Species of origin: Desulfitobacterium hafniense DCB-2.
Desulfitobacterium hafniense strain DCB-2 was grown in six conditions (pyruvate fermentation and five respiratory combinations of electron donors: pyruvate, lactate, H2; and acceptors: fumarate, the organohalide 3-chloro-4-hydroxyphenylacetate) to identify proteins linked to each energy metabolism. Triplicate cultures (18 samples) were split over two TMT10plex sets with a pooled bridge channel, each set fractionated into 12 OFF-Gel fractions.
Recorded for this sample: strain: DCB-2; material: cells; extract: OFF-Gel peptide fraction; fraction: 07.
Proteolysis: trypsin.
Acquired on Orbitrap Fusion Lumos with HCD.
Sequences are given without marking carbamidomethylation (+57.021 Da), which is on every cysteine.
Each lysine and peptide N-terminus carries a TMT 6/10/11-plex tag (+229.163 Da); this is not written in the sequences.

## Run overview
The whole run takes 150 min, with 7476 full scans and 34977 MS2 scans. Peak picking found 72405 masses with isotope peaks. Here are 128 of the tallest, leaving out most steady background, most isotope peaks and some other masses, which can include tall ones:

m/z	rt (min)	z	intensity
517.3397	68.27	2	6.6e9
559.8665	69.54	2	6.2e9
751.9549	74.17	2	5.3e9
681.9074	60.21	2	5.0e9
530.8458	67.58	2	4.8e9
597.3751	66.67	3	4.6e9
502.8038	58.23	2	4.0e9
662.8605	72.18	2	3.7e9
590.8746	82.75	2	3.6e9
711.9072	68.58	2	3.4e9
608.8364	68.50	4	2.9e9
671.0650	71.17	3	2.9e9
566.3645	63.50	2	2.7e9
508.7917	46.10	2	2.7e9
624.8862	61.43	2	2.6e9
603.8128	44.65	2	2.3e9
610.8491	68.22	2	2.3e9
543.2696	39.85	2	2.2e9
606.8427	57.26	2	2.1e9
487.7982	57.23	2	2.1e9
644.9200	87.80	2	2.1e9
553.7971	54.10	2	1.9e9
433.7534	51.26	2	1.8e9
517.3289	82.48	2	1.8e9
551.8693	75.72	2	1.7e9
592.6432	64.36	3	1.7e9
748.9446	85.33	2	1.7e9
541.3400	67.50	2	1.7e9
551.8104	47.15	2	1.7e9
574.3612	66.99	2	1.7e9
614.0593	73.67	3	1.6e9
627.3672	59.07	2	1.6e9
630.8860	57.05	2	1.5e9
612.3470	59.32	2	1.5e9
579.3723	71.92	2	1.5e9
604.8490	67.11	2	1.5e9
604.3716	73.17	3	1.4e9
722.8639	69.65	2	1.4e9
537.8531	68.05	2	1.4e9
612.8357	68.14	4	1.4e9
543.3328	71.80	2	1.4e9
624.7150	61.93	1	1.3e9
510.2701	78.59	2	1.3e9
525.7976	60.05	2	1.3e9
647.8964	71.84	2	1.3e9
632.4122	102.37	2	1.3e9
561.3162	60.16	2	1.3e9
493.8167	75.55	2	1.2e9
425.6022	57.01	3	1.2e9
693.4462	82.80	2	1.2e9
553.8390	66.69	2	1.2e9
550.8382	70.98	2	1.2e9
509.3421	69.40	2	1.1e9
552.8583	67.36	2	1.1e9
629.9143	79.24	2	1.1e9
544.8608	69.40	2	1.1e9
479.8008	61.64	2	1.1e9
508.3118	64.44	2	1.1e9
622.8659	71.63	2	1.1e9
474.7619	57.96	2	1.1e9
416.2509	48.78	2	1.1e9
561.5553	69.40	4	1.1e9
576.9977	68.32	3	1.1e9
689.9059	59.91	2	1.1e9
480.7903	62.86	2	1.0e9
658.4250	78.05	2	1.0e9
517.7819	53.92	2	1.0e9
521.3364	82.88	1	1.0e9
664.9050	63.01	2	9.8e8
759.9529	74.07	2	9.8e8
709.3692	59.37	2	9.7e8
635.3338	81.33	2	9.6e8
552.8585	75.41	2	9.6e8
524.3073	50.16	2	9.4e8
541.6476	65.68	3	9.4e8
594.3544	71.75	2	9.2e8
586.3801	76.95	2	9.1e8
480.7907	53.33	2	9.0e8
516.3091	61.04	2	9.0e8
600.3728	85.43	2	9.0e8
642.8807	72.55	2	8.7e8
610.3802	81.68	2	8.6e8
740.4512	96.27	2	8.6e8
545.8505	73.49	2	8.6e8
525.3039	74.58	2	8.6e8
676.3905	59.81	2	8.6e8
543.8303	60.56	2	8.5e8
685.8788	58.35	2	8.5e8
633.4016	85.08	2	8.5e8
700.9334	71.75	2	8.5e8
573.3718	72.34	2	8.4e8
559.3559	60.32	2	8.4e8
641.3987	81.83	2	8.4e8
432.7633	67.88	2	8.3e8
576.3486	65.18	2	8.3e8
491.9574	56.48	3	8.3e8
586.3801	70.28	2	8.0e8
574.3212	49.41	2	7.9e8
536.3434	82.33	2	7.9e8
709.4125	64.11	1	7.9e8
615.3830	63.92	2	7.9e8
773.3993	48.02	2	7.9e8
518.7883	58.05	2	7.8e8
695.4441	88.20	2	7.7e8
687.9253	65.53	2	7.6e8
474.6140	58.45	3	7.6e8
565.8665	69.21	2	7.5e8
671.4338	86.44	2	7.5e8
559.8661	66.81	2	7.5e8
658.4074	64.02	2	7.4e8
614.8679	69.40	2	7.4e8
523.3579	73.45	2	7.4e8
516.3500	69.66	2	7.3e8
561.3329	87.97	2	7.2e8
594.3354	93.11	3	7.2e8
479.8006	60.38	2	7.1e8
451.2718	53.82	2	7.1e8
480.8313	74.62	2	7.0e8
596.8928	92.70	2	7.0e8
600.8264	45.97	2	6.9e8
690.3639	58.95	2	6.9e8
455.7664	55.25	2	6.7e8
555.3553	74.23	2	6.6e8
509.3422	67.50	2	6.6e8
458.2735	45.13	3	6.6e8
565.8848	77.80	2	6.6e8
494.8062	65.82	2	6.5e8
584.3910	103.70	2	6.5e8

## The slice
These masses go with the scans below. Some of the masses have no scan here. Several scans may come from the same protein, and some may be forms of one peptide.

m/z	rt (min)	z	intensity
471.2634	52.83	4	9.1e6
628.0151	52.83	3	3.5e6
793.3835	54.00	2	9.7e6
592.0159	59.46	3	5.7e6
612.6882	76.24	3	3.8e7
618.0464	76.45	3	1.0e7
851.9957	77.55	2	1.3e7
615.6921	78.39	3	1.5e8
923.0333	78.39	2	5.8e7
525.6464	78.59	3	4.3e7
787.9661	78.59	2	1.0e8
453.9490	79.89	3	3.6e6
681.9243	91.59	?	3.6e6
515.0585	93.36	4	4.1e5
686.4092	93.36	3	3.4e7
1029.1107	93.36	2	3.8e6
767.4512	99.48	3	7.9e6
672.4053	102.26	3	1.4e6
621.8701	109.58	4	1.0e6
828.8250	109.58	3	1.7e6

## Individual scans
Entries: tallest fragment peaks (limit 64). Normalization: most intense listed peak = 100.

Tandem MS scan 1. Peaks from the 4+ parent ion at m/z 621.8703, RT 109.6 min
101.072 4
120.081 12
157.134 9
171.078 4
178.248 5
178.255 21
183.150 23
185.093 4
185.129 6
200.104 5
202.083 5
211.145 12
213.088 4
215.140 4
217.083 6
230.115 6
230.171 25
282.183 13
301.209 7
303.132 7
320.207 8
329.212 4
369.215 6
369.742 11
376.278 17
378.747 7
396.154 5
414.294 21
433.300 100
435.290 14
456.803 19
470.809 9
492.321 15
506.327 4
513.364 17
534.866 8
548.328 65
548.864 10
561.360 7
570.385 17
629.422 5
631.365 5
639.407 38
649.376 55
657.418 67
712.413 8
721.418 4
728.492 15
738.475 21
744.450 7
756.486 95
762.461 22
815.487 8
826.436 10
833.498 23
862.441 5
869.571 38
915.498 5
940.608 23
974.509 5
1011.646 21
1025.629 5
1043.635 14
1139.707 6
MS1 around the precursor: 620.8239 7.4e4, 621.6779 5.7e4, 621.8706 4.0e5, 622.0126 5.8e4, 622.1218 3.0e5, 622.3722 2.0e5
What it could be: {"ALVGSVLAAQTNSPIALTDGK": "confident"}
Fragment matches: 376.278: y1+ +K | 433.300: y2+ +G | 548.328: y3+ +D | 649.376: y4+ +T | 762.461: y5+ +L | 833.498: y6+ +A | 1043.635: y8+ +PI | 301.209: b1+ +A | 414.294: b2+ +L | 513.364: b3+ +V | 570.385: b4+ +G | 657.418: b5+ +S | 756.486: b6+ +V | 869.571: b7+ +L | 940.608: b8+ +A | 1011.646: b9+ +A | 1139.707: b10+ +Q | 631.365: y4-H2O+ | 744.450: y5-H2O+ | 815.487: y6-H2O+ | 1025.629: y8-H2O+ | 639.407: b5-H2O+ | 738.475: b6-H2O+ | 629.422: a5+ | 728.492: a6+ | 157.134: LA-CO internal | 183.150: PI-CO internal | 185.093: SP internal | 185.129: LA internal | 200.104: AQ internal | 202.083: NS internal | 211.145: PI internal | 215.140: LT internal | 217.083: TD internal | 230.115: QT internal | 282.183: PIA internal | 303.132: TNS internal | 369.215: SPIA internal | 101.072: imm Q | 230.171: intact tag

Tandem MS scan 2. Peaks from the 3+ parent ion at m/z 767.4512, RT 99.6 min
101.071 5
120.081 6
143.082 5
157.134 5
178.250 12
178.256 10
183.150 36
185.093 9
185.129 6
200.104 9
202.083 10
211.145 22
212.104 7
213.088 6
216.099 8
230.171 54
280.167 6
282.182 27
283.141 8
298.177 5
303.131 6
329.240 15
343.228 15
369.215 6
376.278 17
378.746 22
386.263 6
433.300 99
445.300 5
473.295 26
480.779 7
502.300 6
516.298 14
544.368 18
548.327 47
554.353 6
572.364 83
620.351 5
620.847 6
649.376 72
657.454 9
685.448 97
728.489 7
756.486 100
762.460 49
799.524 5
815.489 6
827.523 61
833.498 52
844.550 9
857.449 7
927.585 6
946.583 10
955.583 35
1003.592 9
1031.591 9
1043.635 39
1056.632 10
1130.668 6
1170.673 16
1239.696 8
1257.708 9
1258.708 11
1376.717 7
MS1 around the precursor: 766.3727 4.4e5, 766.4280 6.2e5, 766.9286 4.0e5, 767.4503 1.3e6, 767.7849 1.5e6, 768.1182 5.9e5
Relative to scan 1, this peptide measures about 184.12 Da lighter. Shared peaks include scan 1's y1+, y2+, y3+, y4+, y5+, y6+ and y8+. Moved by the same mass: scan 1's b3+ to 329.240 (b1+ here), b4+ to 386.263 (b2+ here), b5+ to 473.295 (b3+ here), b6+ to 572.364 (b4+ here), b7+ to 685.448 (b5+ here).
What it could be: {"VGSVLAAQTNSPIALTDGK": "confident"}
Fragment matches: 376.278: y1+ +K | 433.300: y2+ +G | 548.327: y3+ +D | 649.376: y4+ +T | 762.460: y5+ +L | 833.498: y6+ +A | 946.583: y7+ +I | 1043.635: y8+ +P | 1130.668: y9+ +S | 329.240: b1+ +V | 386.263: b2+ +G | 473.295: b3+ +S | 572.364: b4+ +V | 685.448: b5+ +L | 756.486: b6+ +A | 827.523: b7+ +A | 955.583: b8+ +Q | 1056.632: b9+ +T | 1170.673: b10+ +N | 1257.708: b11+ +S | 815.489: y6-H2O+ | 554.353: b4-H2O+ | 1239.696: b11-H2O+ | 445.300: a3+ | 544.368: a4+ | 657.454: a5+ | 728.489: a6+ | 799.524: a7+ | 927.585: a8+ | 143.082: AA internal | 157.134: LA-CO internal | 183.150: PI-CO internal | 185.093: SP internal | 185.129: LA internal | 200.104: AQ internal | 202.083: NS internal | 211.145: PI internal | 216.099: TN internal | 280.167: SPI-H2O internal | 282.182: PIA internal | 298.177: SPI internal | 303.131: TNS internal | 369.215: SPIA internal | 101.071: imm Q | 230.171: intact tag | 1258.708: b11+ M+1

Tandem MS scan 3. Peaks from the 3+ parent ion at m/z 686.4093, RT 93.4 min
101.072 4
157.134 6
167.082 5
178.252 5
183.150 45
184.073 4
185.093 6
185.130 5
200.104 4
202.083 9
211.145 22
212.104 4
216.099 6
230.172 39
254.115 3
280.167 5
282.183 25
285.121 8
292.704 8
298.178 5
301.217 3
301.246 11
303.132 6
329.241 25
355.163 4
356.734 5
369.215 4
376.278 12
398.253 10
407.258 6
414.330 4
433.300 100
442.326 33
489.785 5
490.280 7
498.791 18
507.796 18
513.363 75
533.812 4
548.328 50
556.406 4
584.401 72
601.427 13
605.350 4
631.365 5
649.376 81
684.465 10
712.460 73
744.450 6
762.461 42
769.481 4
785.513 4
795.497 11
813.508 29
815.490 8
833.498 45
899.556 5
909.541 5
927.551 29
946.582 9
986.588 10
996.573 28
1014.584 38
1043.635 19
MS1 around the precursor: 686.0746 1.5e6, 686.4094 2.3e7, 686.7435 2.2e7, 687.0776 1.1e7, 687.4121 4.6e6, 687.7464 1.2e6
Against scan 2, this peptide measures about 243.13 Da lighter. Shared peaks include that scan's y1+, y2+, y3+, y4+, y5+, y6+, y7+ and y8+. Moved by the same mass: scan 2's b5+ to 442.326 (b2+ here), b6+ to 513.363 (b3+ here), b7+ to 584.401 (b4+ here), b8+ to 712.460 (b5+ here), b9+ to 813.508 (b6+ here).
What it could be: {"VLAAQTNSPIALTDGK": "confident"}
Fragment matches: 376.278: y1+ +K | 433.300: y2+ +G | 548.328: y3+ +D | 649.376: y4+ +T | 762.461: y5+ +L | 833.498: y6+ +A | 946.582: y7+ +I | 1043.635: y8+ +P | 329.241: b1+ +V | 442.326: b2+ +L | 513.363: b3+ +A | 584.401: b4+ +A | 712.460: b5+ +Q | 813.508: b6+ +T | 927.551: b7+ +N | 1014.584: b8+ +S | 631.365: y4-H2O+ | 744.450: y5-H2O+ | 815.490: y6-H2O+ | 795.497: b6-H2O+ | 909.541: b7-H2O+ | 996.573: b8-H2O+ | 301.246: a1+ | 414.330: a2+ | 556.406: a4+ | 684.465: a5+ | 785.513: a6+ | 899.556: a7+ | 986.588: a8+ | 157.134: LA-CO internal | 167.082: SP-H2O internal | 183.150: PI-CO internal | 184.073: NS-H2O internal | 185.093: SP internal | 185.130: LA internal | 200.104: AQ internal | 202.083: NS internal | 211.145: PI internal | 216.099: TN internal | 280.167: SPI-H2O internal | 282.183: PIA internal | 285.121: TNS-H2O internal | 298.178: SPI internal | 303.132: TNS internal | 369.215: SPIA internal | 101.072: imm Q | 230.172: intact tag

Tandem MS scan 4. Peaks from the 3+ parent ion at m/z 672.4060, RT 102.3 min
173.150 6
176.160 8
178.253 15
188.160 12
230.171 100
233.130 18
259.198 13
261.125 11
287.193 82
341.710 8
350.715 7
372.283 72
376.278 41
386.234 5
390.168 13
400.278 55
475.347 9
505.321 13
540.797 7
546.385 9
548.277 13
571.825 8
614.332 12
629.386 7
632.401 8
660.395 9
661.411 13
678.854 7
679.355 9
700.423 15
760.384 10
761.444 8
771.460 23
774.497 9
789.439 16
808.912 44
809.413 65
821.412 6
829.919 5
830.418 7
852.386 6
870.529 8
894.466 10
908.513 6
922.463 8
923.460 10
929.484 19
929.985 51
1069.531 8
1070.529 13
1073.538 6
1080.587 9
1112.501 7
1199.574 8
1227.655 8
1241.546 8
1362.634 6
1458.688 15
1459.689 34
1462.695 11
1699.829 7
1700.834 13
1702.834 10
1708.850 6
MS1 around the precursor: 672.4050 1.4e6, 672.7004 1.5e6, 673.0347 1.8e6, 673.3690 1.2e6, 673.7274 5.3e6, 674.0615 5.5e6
What it could be: {"ALGGTAAVSNAVIDAVK": "fairly confident"}
Fragment matches: 376.278: y1+ +K | 475.347: y2+ +V | 546.385: y3+ +A | 661.411: y4+ +D | 774.497: y5+ +I | 629.386: b5+ | 700.423: b6+ +A | 771.460: b7+ +A | 870.529: b8+ +V | 230.171: intact tag

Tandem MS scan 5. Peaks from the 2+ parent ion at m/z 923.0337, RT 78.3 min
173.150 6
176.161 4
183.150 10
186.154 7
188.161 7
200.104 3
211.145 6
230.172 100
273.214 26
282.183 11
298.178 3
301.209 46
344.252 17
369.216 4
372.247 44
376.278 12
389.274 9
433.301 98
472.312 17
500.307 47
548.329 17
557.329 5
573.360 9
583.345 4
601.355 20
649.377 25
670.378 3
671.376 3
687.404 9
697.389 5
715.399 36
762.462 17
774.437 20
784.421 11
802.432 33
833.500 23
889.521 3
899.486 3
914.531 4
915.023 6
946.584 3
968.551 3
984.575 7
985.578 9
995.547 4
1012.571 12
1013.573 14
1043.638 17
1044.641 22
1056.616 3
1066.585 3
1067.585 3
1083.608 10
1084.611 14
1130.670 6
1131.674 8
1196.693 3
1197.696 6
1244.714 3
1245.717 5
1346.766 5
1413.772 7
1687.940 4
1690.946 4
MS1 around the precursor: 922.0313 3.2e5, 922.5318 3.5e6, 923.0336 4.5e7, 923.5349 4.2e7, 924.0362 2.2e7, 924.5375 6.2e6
Against scan 3, the neutral mass is about 212.15 Da lighter. The peaks in common include that scan's y1+, y2+, y3+, y4+, y5+, y6+, y7+ and y8+. Moved by the same mass: that scan's b3+ to 301.209 (b1+ here), b4+ to 372.247 (b2+ here), b5+ to 500.307 (b3+ here), b6+ to 601.355 (b4+ here), b7+ to 715.399 (b5+ here).
What it could be: {"AAQTNSPIALTDGK": "confident"}
Fragment matches: 376.278: y1+ +K | 433.301: y2+ +G | 548.329: y3+ +D | 649.377: y4+ +T | 762.462: y5+ +L | 833.500: y6+ +A | 946.584: y7+ +I | 1043.638: y8+ +P | 1130.670: y9+ +S | 1244.714: y10+ +N | 301.209: b1+ +A | 372.247: b2+ +A | 500.307: b3+ +Q | 601.355: b4+ +T | 715.399: b5+ +N | 802.432: b6+ +S | 899.486: b7+ +P | 1012.571: b8+ +I | 1083.608: b9+ +A | 1196.693: b10+ +L | 557.329: y9-NH3++ | 583.345: b4-H2O+ | 697.389: b5-H2O+ | 784.421: b6-H2O+ | 995.547: b8-NH3+ | 1066.585: b9-NH3+ | 273.214: a1+ | 344.252: a2+ | 472.312: a3+ | 573.360: a4+ | 687.404: a5+ | 774.437: a6+ | 984.575: a8+ | 183.150: PI-CO internal | 200.104: AQ internal | 211.145: PI internal | 282.183: PIA internal | 298.178: SPI internal | 369.216: SPIA internal | 230.172: intact tag | 1013.573: b8+ M+1 | 1067.585: b9-NH3+ M+1

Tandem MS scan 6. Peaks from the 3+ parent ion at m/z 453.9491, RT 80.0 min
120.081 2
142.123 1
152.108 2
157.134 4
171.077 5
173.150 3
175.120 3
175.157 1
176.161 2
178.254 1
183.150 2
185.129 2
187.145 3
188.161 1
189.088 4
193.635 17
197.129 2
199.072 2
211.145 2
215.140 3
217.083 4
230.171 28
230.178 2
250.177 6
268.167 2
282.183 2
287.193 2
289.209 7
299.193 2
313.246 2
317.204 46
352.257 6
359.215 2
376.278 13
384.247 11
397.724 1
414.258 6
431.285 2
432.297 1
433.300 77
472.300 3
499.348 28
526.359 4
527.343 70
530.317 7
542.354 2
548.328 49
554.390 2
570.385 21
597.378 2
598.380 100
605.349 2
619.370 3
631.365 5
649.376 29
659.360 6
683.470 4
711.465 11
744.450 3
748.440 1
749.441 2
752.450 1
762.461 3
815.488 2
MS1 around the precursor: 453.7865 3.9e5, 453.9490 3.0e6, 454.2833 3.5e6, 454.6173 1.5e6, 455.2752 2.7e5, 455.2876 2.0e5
Compared with scan 5, this peptide measures about 485.23 Da lighter. The peaks in common include scan 5's y1+, y2+, y3+, y4+ and y5+. Moved by the same mass: that scan's b6+ to 317.204 (b1+ here), b7+ to 414.258 (b2+ here), b8+ to 527.343 (b3+ here), b9+ to 598.380 (b4+ here), b10+ to 711.465 (b5+ here).
What it could be: {"SPIALTDGK": "confident"}
Fragment matches: 376.278: y1+ +K | 433.300: y2+ +G | 548.328: y3+ +D | 649.376: y4+ +T | 762.461: y5+ +L | 317.204: b1+ +S | 414.258: b2+ +P | 527.343: b3+ +I | 598.380: b4+ +A | 711.465: b5+ +L | 530.317: y3-H2O+ | 631.365: y4-H2O+ | 744.450: y5-H2O+ | 815.488: y6-H2O+ | 289.209: a1+ | 499.348: a3+ | 570.385: a4+ | 683.470: a5+ | 157.134: IA-CO internal | 183.150: PI-CO internal | 185.129: IA internal | 187.145: LT-CO internal | 189.088: TD-CO internal | 197.129: LT-H2O internal | 199.072: TD-H2O internal | 211.145: PI internal | 215.140: LT internal | 217.083: TD internal | 282.183: PIA internal | 230.171: intact tag

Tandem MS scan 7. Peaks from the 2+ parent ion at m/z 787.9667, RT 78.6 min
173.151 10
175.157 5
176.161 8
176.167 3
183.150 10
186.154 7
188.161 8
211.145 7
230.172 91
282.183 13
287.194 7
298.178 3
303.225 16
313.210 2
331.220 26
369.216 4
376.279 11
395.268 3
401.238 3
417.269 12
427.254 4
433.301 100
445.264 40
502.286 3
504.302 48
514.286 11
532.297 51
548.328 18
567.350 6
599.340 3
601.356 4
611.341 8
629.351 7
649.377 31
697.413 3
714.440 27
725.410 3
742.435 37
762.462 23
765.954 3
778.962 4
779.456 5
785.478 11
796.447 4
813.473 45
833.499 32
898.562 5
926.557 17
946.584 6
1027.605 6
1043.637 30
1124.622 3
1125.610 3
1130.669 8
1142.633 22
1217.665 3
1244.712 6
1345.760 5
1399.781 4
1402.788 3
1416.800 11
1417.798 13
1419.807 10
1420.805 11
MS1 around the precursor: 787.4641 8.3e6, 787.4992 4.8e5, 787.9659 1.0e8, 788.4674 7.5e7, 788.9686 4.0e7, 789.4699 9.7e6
Against scan 6, the neutral mass is about 215.09 Da heavier. The peaks in common include that scan's y1+, y2+, y3+, y4+ and y5+. Moved by the same mass: that scan's b1+ to 532.297 (b3+ here), b2+ to 629.351 (b4+ here), b3+ to 742.435 (b5+ here), b4+ to 813.473 (b6+ here), b5+ to 926.557 (b7+ here).
What it could be: {"TNSPIALTDGK": "confident"}
Fragment matches: 376.279: y1+ +K | 433.301: y2+ +G | 548.328: y3+ +D | 649.377: y4+ +T | 762.462: y5+ +L | 833.499: y6+ +A | 946.584: y7+ +I | 1043.637: y8+ +P | 1130.669: y9+ +S | 1244.712: y10+ +N | 331.220: b1+ +T | 445.264: b2+ +N | 532.297: b3+ +S | 629.351: b4+ +P | 742.435: b5+ +I | 813.473: b6+ +A | 926.557: b7+ +L | 1027.605: b8+ +T | 1142.633: b9+ +D | 427.254: b2-H2O+ | 514.286: b3-H2O+ | 611.341: b4-H2O+ | 725.410: b5-NH3+ | 796.447: b6-NH3+ | 1124.622: b9-H2O+ | 1125.610: b9-NH3+ | 303.225: a1+ | 417.269: a2+ | 504.302: a3+ | 601.356: a4+ | 714.440: a5+ | 785.478: a6+ | 898.562: a7+ | 778.962: precursor-H2O++ | 779.456: precursor-NH3++ | 183.150: PI-CO internal | 211.145: PI internal | 282.183: PIA internal | 298.178: SPI internal | 369.216: SPIA internal | 395.268: PIAL internal | 230.172: intact tag

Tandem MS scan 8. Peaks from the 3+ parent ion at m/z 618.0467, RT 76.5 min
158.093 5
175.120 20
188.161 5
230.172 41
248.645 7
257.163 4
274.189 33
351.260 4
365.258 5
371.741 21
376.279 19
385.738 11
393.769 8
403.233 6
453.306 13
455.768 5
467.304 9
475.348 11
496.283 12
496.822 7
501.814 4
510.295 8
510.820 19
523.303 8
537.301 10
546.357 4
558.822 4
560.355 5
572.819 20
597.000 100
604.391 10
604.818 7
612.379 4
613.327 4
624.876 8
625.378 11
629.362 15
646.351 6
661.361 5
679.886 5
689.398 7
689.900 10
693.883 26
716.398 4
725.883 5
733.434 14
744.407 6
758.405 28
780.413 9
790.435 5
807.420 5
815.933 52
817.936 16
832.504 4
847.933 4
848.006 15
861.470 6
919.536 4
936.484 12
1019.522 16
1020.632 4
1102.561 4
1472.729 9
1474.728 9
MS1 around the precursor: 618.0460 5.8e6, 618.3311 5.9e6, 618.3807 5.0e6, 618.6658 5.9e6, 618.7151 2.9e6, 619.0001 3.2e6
What it could be: {"KAAGFSVEEVK": "confident"}
Fragment matches: 376.279: y1+ +K | 475.348: y2+ +V | 604.391: y3+ +E | 733.434: y4+ +E | 832.504: y5+ +V | 919.536: y6+ +S | 365.258: b3++ +KAA | 393.769: b4++ +G | 467.304: b5++ +F | 1020.632: b6+ +S | 510.820: b6++ | 560.355: b7++ +V | 624.876: b8++ +E | 689.398: b9++ +E | 501.814: b6-H2O++ | 230.172: intact tag | 625.378: b8++ M+1 | 689.900: b9++ M+1

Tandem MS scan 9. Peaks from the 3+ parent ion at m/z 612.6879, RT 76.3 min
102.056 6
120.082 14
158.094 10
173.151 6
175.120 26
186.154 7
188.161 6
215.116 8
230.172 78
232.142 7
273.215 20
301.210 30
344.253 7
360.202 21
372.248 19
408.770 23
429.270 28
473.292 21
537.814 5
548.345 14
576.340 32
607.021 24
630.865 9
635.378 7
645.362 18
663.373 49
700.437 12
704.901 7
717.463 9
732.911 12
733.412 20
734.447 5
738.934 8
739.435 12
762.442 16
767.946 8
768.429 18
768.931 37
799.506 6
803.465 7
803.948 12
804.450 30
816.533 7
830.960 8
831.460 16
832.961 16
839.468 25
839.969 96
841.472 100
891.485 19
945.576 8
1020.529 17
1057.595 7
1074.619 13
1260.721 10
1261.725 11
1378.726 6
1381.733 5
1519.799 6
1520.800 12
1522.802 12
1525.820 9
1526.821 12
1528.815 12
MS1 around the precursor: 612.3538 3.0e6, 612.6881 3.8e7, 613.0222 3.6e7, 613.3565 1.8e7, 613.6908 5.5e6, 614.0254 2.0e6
What it could be: {"AAGFSVEEVKGAGR": "confident"}
Fragment matches: 175.120: y1+ +R | 232.142: y2+ +G | 360.202: y4+ +GA | 717.463: y5+ +K | 816.533: y6+ +V | 408.770: y6++ | 945.576: y7+ +E | 473.292: y7++ | 1074.619: y8+ +E | 537.814: y8++ | 1260.721: y10+ +SV | 630.865: y10++ | 732.911: y12++ +GF | 768.429: y13++ +A | 301.210: b1+ +A | 372.248: b2+ +A | 429.270: b3+ +G | 576.340: b4+ +F | 663.373: b5+ +S | 762.442: b6+ +V | 891.485: b7+ +E | 1020.529: b8+ +E | 738.934: b10++ +VK | 158.094: y1-NH3+ | 215.116: y2-NH3+ | 700.437: y5-NH3+ | 799.506: y6-NH3+ | 1057.595: y8-NH3+ | 645.362: b5-H2O+ | 273.215: a1+ | 344.253: a2+ | 548.345: a4+ | 635.378: a5+ | 734.447: a6+ | 102.056: imm E | 120.082: imm F | 230.172: intact tag | 733.412: y12++ M+1 | 739.435: b10++ M+1 | 1261.725: y10+ M+1

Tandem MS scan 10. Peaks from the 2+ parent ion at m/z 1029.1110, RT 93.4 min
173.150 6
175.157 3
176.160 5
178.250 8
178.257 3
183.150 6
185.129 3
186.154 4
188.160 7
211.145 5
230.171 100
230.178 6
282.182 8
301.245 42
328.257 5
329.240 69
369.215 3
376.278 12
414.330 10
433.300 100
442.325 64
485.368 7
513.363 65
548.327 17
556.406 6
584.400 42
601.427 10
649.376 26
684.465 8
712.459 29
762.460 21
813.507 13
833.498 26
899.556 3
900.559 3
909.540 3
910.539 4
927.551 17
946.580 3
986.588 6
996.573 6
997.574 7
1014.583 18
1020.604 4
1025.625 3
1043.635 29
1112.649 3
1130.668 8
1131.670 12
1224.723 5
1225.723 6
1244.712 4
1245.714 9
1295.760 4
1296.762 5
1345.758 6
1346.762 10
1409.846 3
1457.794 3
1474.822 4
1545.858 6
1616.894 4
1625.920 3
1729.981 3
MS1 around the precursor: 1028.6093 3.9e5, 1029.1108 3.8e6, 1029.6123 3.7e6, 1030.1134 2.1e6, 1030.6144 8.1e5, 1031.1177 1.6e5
Same neutral mass as scan 3, at another charge and at about the same time. The peaks in common include that scan's y1+, y2+, y3+, y4+, y5+, y6+, y7+ and y8+.
What it could be: {"VLAAQTNSPIALTDGK": "confident"}
Fragment matches: 376.278: y1+ +K | 433.300: y2+ +G | 548.327: y3+ +D | 649.376: y4+ +T | 762.460: y5+ +L | 833.498: y6+ +A | 946.580: y7+ +I | 1043.635: y8+ +P | 1130.668: y9+ +S | 1244.712: y10+ +N | 1345.758: y11+ +T | 329.240: b1+ +V | 442.325: b2+ +L | 513.363: b3+ +A | 584.400: b4+ +A | 712.459: b5+ +Q | 813.507: b6+ +T | 927.551: b7+ +N | 1014.583: b8+ +S | 1224.723: b10+ +PI | 1295.760: b11+ +A | 1025.625: y8-H2O+ | 1112.649: y9-H2O+ | 909.540: b7-H2O+ | 996.573: b8-H2O+ | 301.245: a1+ | 414.330: a2+ | 485.368: a3+ | 556.406: a4+ | 684.465: a5+ | 899.556: a7+ | 986.588: a8+ | 1020.604: precursor-NH3++ | 183.150: PI-CO internal | 185.129: LA internal | 211.145: PI internal | 282.182: PIA internal | 369.215: SPIA internal | 230.171: intact tag | 900.559: a7+ M+1 | 1225.723: b10+ M+1 | 1296.762: b11+ M+1

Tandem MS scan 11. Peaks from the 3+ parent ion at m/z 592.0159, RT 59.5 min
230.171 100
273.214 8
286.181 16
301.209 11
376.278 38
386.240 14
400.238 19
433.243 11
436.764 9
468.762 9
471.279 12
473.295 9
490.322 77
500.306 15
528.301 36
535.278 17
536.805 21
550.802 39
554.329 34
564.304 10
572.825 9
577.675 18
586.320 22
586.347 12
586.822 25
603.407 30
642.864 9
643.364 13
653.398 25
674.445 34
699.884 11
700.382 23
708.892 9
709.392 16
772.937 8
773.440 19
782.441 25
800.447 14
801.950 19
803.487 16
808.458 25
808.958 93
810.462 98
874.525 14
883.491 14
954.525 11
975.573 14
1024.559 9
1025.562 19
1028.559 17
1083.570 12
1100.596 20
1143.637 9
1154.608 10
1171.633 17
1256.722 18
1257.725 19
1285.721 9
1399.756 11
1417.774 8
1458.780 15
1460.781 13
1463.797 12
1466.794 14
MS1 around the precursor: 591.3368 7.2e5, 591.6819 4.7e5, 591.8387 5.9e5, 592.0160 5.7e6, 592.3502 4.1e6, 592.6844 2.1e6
What it could be: {"GAGRVETAEAINK": "confident"}
Fragment matches: 376.278: y1+ +K | 490.322: y2+ +N | 603.407: y3+ +I | 674.445: y4+ +A | 803.487: y5+ +E | 874.525: y6+ +A | 975.573: y7+ +T | 286.181: b4++ | 400.238: b6++ +VE | 1100.596: b9+ +TAE | 550.802: b9++ | 1171.633: b10+ +A | 586.320: b10++ | 642.864: b11++ +I | 699.884: b12++ +N | 473.295: y2-NH3+ | 554.329: b4-NH3+ | 653.398: b5-NH3+ | 782.441: b6-NH3+ | 883.491: b7-NH3+ | 954.525: b8-NH3+ | 1083.570: b9-NH3+ | 1154.608: b10-NH3+ | 1143.637: a10+ | 230.171: intact tag | 586.822: b10++ M+1 | 643.364: b11++ M+1

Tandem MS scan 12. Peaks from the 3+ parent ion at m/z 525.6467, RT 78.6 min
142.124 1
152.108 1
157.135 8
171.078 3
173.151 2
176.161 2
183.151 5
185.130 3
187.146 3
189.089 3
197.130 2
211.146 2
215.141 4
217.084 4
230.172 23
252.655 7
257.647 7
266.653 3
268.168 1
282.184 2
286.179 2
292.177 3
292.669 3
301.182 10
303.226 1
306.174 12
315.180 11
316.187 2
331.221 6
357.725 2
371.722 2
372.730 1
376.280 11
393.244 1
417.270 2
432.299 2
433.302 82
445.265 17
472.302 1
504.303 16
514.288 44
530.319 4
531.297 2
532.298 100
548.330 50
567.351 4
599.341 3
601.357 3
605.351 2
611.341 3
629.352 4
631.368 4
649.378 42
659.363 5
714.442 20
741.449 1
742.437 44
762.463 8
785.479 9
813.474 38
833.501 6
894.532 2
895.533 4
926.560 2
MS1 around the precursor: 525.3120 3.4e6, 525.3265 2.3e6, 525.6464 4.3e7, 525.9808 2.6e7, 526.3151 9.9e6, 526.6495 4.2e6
Same neutral mass as scan 7, in a different charge state and at about the same time. Shared peaks include that scan's b6+, b7+, y1+, y2+, y3+, y4+, y5+ and y6+.
What it could be: {"TNSPIALTDGK": "confident"}
Fragment matches: 376.280: y1+ +K | 433.302: y2+ +G | 548.330: y3+ +D | 649.378: y4+ +T | 762.463: y5+ +L | 833.501: y6+ +A | 331.221: b1+ +T | 445.265: b2+ +N | 532.298: b3+ +S | 629.352: b4+ +P | 742.437: b5+ +I | 813.474: b6+ +A | 926.560: b7+ +L | 530.319: y3-H2O+ | 631.368: y4-H2O+ | 316.187: y4-H2O++ | 372.730: y5-H2O++ | 514.288: b3-H2O+ | 611.341: b4-H2O+ | 303.226: a1+ | 417.270: a2+ | 504.303: a3+ | 601.357: a4+ | 714.442: a5+ | 785.479: a6+ | 157.135: IA-CO internal | 183.151: PI-CO internal | 185.130: IA internal | 187.146: LT-CO internal | 189.089: TD-CO internal | 197.130: LT-H2O internal | 211.146: PI internal | 215.141: LT internal | 217.084: TD internal | 268.168: ALT-H2O internal | 282.184: PIA internal | 286.179: ALT internal | 230.172: intact tag

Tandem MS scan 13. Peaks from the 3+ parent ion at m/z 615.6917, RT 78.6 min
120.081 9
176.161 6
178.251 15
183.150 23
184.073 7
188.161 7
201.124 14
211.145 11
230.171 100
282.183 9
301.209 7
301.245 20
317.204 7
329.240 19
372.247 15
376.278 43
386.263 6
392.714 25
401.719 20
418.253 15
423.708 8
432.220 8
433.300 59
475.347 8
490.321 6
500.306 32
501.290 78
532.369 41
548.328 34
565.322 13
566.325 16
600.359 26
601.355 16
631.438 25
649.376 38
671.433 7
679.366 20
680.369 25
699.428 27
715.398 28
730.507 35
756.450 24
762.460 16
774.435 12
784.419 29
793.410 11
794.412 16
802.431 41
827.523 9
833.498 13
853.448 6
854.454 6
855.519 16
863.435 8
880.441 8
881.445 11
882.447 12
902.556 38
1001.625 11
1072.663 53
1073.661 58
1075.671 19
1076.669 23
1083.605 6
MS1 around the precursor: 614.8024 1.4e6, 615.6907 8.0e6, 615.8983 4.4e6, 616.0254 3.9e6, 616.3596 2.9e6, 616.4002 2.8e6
The same neutral mass as scan 5, at another charge and at about the same time. The peaks in common include that scan's b6+, b9+, y1+, y2+, y3+, y4+, y5+ and y6+.
What it could be: {"AAQTNSPIALTDGK": "confident"}
Fragment matches: 376.278: y1+ +K | 433.300: y2+ +G | 548.328: y3+ +D | 649.376: y4+ +T | 762.460: y5+ +L | 833.498: y6+ +A | 301.209: b1+ +A | 372.247: b2+ +A | 500.306: b3+ +Q | 601.355: b4+ +T | 715.398: b5+ +N | 802.431: b6+ +S | 1083.605: b9+ +PIA | 784.419: b6-H2O+ | 774.435: a6+ | 282.183: PIA internal | 230.171: intact tag

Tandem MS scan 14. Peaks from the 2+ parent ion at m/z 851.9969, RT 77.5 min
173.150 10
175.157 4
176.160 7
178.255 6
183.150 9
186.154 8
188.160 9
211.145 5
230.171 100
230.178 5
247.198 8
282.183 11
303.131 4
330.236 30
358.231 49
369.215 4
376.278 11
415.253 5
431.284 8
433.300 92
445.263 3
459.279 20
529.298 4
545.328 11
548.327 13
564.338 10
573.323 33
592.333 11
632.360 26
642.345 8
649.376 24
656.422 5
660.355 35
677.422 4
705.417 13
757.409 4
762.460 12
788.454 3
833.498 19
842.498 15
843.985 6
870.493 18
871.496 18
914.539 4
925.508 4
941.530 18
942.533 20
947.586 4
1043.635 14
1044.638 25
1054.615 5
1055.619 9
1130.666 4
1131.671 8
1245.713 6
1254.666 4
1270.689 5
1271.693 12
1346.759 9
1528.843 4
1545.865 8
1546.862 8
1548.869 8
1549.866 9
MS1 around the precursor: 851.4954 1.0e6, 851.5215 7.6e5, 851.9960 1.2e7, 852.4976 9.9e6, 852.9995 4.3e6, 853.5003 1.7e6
Relative to scan 7, the neutral mass is about 128.06 Da heavier. Recurring here: that scan's y1+, y2+, y3+, y4+, y5+, y6+, y8+ and y9+. Moved by the same mass: scan 7's b1+ to 459.279 (b2+ here), b2+ to 573.323 (b3+ here), b3+ to 660.355 (b4+ here), b4+ to 757.409 (b5+ here), b5+ to 870.493 (b6+ here).
What it could be: {"QTNSPIALTDGK": "confident"}
Fragment matches: 376.278: y1+ +K | 433.300: y2+ +G | 548.327: y3+ +D | 649.376: y4+ +T | 762.460: y5+ +L | 833.498: y6+ +A | 1043.635: y8+ +PI | 1130.666: y9+ +S | 358.231: b1+ +Q | 459.279: b2+ +T | 573.323: b3+ +N | 660.355: b4+ +S | 757.409: b5+ +P | 870.493: b6+ +I | 941.530: b7+ +A | 1054.615: b8+ +L | 1270.689: b10+ +TD | 642.345: b4-H2O+ | 330.236: a1+ | 431.284: a2+ | 545.328: a3+ | 632.360: a4+ | 842.498: a6+ | 183.150: PI-CO internal | 211.145: PI internal | 282.183: PIA internal | 303.131: TNS internal | 369.215: SPIA internal | 230.171: intact tag | 871.496: b6+ M+1 | 942.533: b7+ M+1

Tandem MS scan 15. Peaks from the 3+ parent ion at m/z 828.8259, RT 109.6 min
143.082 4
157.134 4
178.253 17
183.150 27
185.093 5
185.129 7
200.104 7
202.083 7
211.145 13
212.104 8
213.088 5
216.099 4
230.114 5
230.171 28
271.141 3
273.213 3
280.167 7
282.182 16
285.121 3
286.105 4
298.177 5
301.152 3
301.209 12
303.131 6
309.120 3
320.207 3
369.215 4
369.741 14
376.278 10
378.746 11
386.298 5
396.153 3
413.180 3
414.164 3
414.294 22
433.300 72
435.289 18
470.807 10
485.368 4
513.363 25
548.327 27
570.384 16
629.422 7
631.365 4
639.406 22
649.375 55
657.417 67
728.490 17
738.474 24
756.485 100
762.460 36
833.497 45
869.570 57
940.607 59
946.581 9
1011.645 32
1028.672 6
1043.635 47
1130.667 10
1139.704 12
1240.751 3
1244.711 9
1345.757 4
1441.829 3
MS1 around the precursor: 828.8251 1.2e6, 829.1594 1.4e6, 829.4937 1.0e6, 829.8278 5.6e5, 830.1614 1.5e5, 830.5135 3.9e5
Same neutral mass as scan 1, at another charge and at about the same time. The peaks in common include that scan's b10+, y1+, y2+, y3+, y4+, y5+, y6+ and y8+.
What it could be: {"ALVGSVLAAQTNSPIALTDGK": "confident"}
Fragment matches: 376.278: y1+ +K | 433.300: y2+ +G | 548.327: y3+ +D | 649.375: y4+ +T | 762.460: y5+ +L | 833.497: y6+ +A | 946.581: y7+ +I | 1043.635: y8+ +P | 1130.667: y9+ +S | 1244.711: y10+ +N | 1345.757: y11+ +T | 301.209: b1+ +A | 414.294: b2+ +L | 513.363: b3+ +V | 570.384: b4+ +G | 657.417: b5+ +S | 756.485: b6+ +V | 869.570: b7+ +L | 940.607: b8+ +A | 1011.645: b9+ +A | 1139.704: b10+ +Q | 1240.751: b11+ +T | 1441.829: b13+ +NS | 631.365: y4-H2O+ | 639.406: b5-H2O+ | 738.474: b6-H2O+ | 273.213: a1+ | 386.298: a2+ | 485.368: a3+ | 629.422: a5+ | 728.490: a6+ | 143.082: AA internal | 157.134: LA-CO internal | 183.150: PI-CO internal | 185.093: SP internal | 185.129: LA internal | 200.104: AQ internal | 202.083: NS internal | 211.145: PI internal | 212.104: QT-H2O internal | 216.099: TN internal | 230.114: QT internal | 271.141: AAQ internal | 280.167: SPI-H2O internal | 282.182: PIA internal | 285.121: TNS-H2O internal | 298.177: SPI internal | 301.152: AQT internal | 303.131: TNS internal | 369.215: SPIA internal | 230.171: intact tag

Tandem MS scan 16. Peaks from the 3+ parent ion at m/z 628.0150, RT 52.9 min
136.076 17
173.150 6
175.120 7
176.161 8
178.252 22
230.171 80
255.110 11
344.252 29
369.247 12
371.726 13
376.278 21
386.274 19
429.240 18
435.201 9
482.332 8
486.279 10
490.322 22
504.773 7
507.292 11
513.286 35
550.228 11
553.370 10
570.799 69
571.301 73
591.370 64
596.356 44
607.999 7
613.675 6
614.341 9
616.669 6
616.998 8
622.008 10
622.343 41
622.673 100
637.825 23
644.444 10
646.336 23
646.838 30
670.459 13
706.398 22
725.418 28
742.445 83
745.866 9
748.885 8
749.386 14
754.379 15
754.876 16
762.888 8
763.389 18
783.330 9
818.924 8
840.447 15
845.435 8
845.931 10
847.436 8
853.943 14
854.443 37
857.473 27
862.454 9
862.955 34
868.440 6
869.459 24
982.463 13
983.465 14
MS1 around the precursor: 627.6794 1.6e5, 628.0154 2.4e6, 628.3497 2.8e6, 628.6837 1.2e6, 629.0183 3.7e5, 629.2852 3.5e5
What it could be: {"RLAGDDRYDTNK": "confident"}
Fragment matches: 376.278: y1+ +K | 490.322: y2+ +N | 591.370: y3+ +T | 706.398: y4+ +D | 869.459: y5+ +Y | 513.286: y6++ +R | 570.799: y7++ +D | 748.885: y11++ | 386.274: b1+ +R | 742.445: b5+ | 371.726: b5++ | 857.473: b6+ +D | 429.240: b6++ | 507.292: b7++ +R | 646.336: b9++ +YD | 504.773: y6-NH3++ | 482.332: b2-NH3+ | 553.370: b3-NH3+ | 725.418: b5-NH3+ | 840.447: b6-NH3+ | 637.825: b9-NH3++ | 622.008: precursor-H2O+++ | 622.343: precursor-NH3+++ | 435.201: DRY internal | 550.228: DDRY internal | 136.076: imm Y | 230.171: intact tag | 571.301: y7++ M+1 | 646.838: b9++ M+1 | 749.386: y11++ M+1

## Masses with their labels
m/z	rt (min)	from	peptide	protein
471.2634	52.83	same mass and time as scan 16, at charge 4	RLAGDDRYDTNK	Putative cell wall binding repeat 2-containing protein (B8FWI6)
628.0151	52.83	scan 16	RLAGDDRYDTNK	Putative cell wall binding repeat 2-containing protein (B8FWI6)
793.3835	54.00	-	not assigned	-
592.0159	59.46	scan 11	GAGRVETAEAINK	Putative cell wall binding repeat 2-containing protein (B8FWI6)
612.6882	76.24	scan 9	AAGFSVEEVKGAGR	Putative cell wall binding repeat 2-containing protein (B8FWI6)
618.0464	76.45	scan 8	KAAGFSVEEVK	Putative cell wall binding repeat 2-containing protein (B8FWI6)
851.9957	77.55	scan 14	QTNSPIALTDGK	Putative cell wall binding repeat 2-containing protein (B8FWI6)
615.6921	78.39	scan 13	AAQTNSPIALTDGK	Putative cell wall binding repeat 2-containing protein (B8FWI6)
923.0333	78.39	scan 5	AAQTNSPIALTDGK	Putative cell wall binding repeat 2-containing protein (B8FWI6)
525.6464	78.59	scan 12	TNSPIALTDGK	Putative cell wall binding repeat 2-containing protein (B8FWI6)
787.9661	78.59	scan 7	TNSPIALTDGK	Putative cell wall binding repeat 2-containing protein (B8FWI6)
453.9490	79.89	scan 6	SPIALTDGK	Putative cell wall binding repeat 2-containing protein (B8FWI6)
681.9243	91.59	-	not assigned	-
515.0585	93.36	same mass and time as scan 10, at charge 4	VLAAQTNSPIALTDGK	Putative cell wall binding repeat 2-containing protein (B8FWI6)
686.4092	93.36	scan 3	VLAAQTNSPIALTDGK	Putative cell wall binding repeat 2-containing protein (B8FWI6)
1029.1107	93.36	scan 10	VLAAQTNSPIALTDGK	Putative cell wall binding repeat 2-containing protein (B8FWI6)
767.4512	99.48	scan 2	VGSVLAAQTNSPIALTDGK	Putative cell wall binding repeat 2-containing protein (B8FWI6)
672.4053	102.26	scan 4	ALGGTAAVSNAVIDAVK	Putative cell wall binding repeat 2-containing protein (B8FWI6)
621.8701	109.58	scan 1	ALVGSVLAAQTNSPIALTDGK	Putative cell wall binding repeat 2-containing protein (B8FWI6)
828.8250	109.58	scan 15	ALVGSVLAAQTNSPIALTDGK	Putative cell wall binding repeat 2-containing protein (B8FWI6)

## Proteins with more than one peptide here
- Scans 1, 2, 3, 4, 5, 6, 7, 8, 9, 10, 11, 12, 13, 14, 15 and 16: 12 peptides of Putative cell wall binding repeat 2-containing protein (Dhaf_4483, B8FWI6). These scans cover residues 124-147, 213-224, 248-268 and 286-302 of its 1135 residues.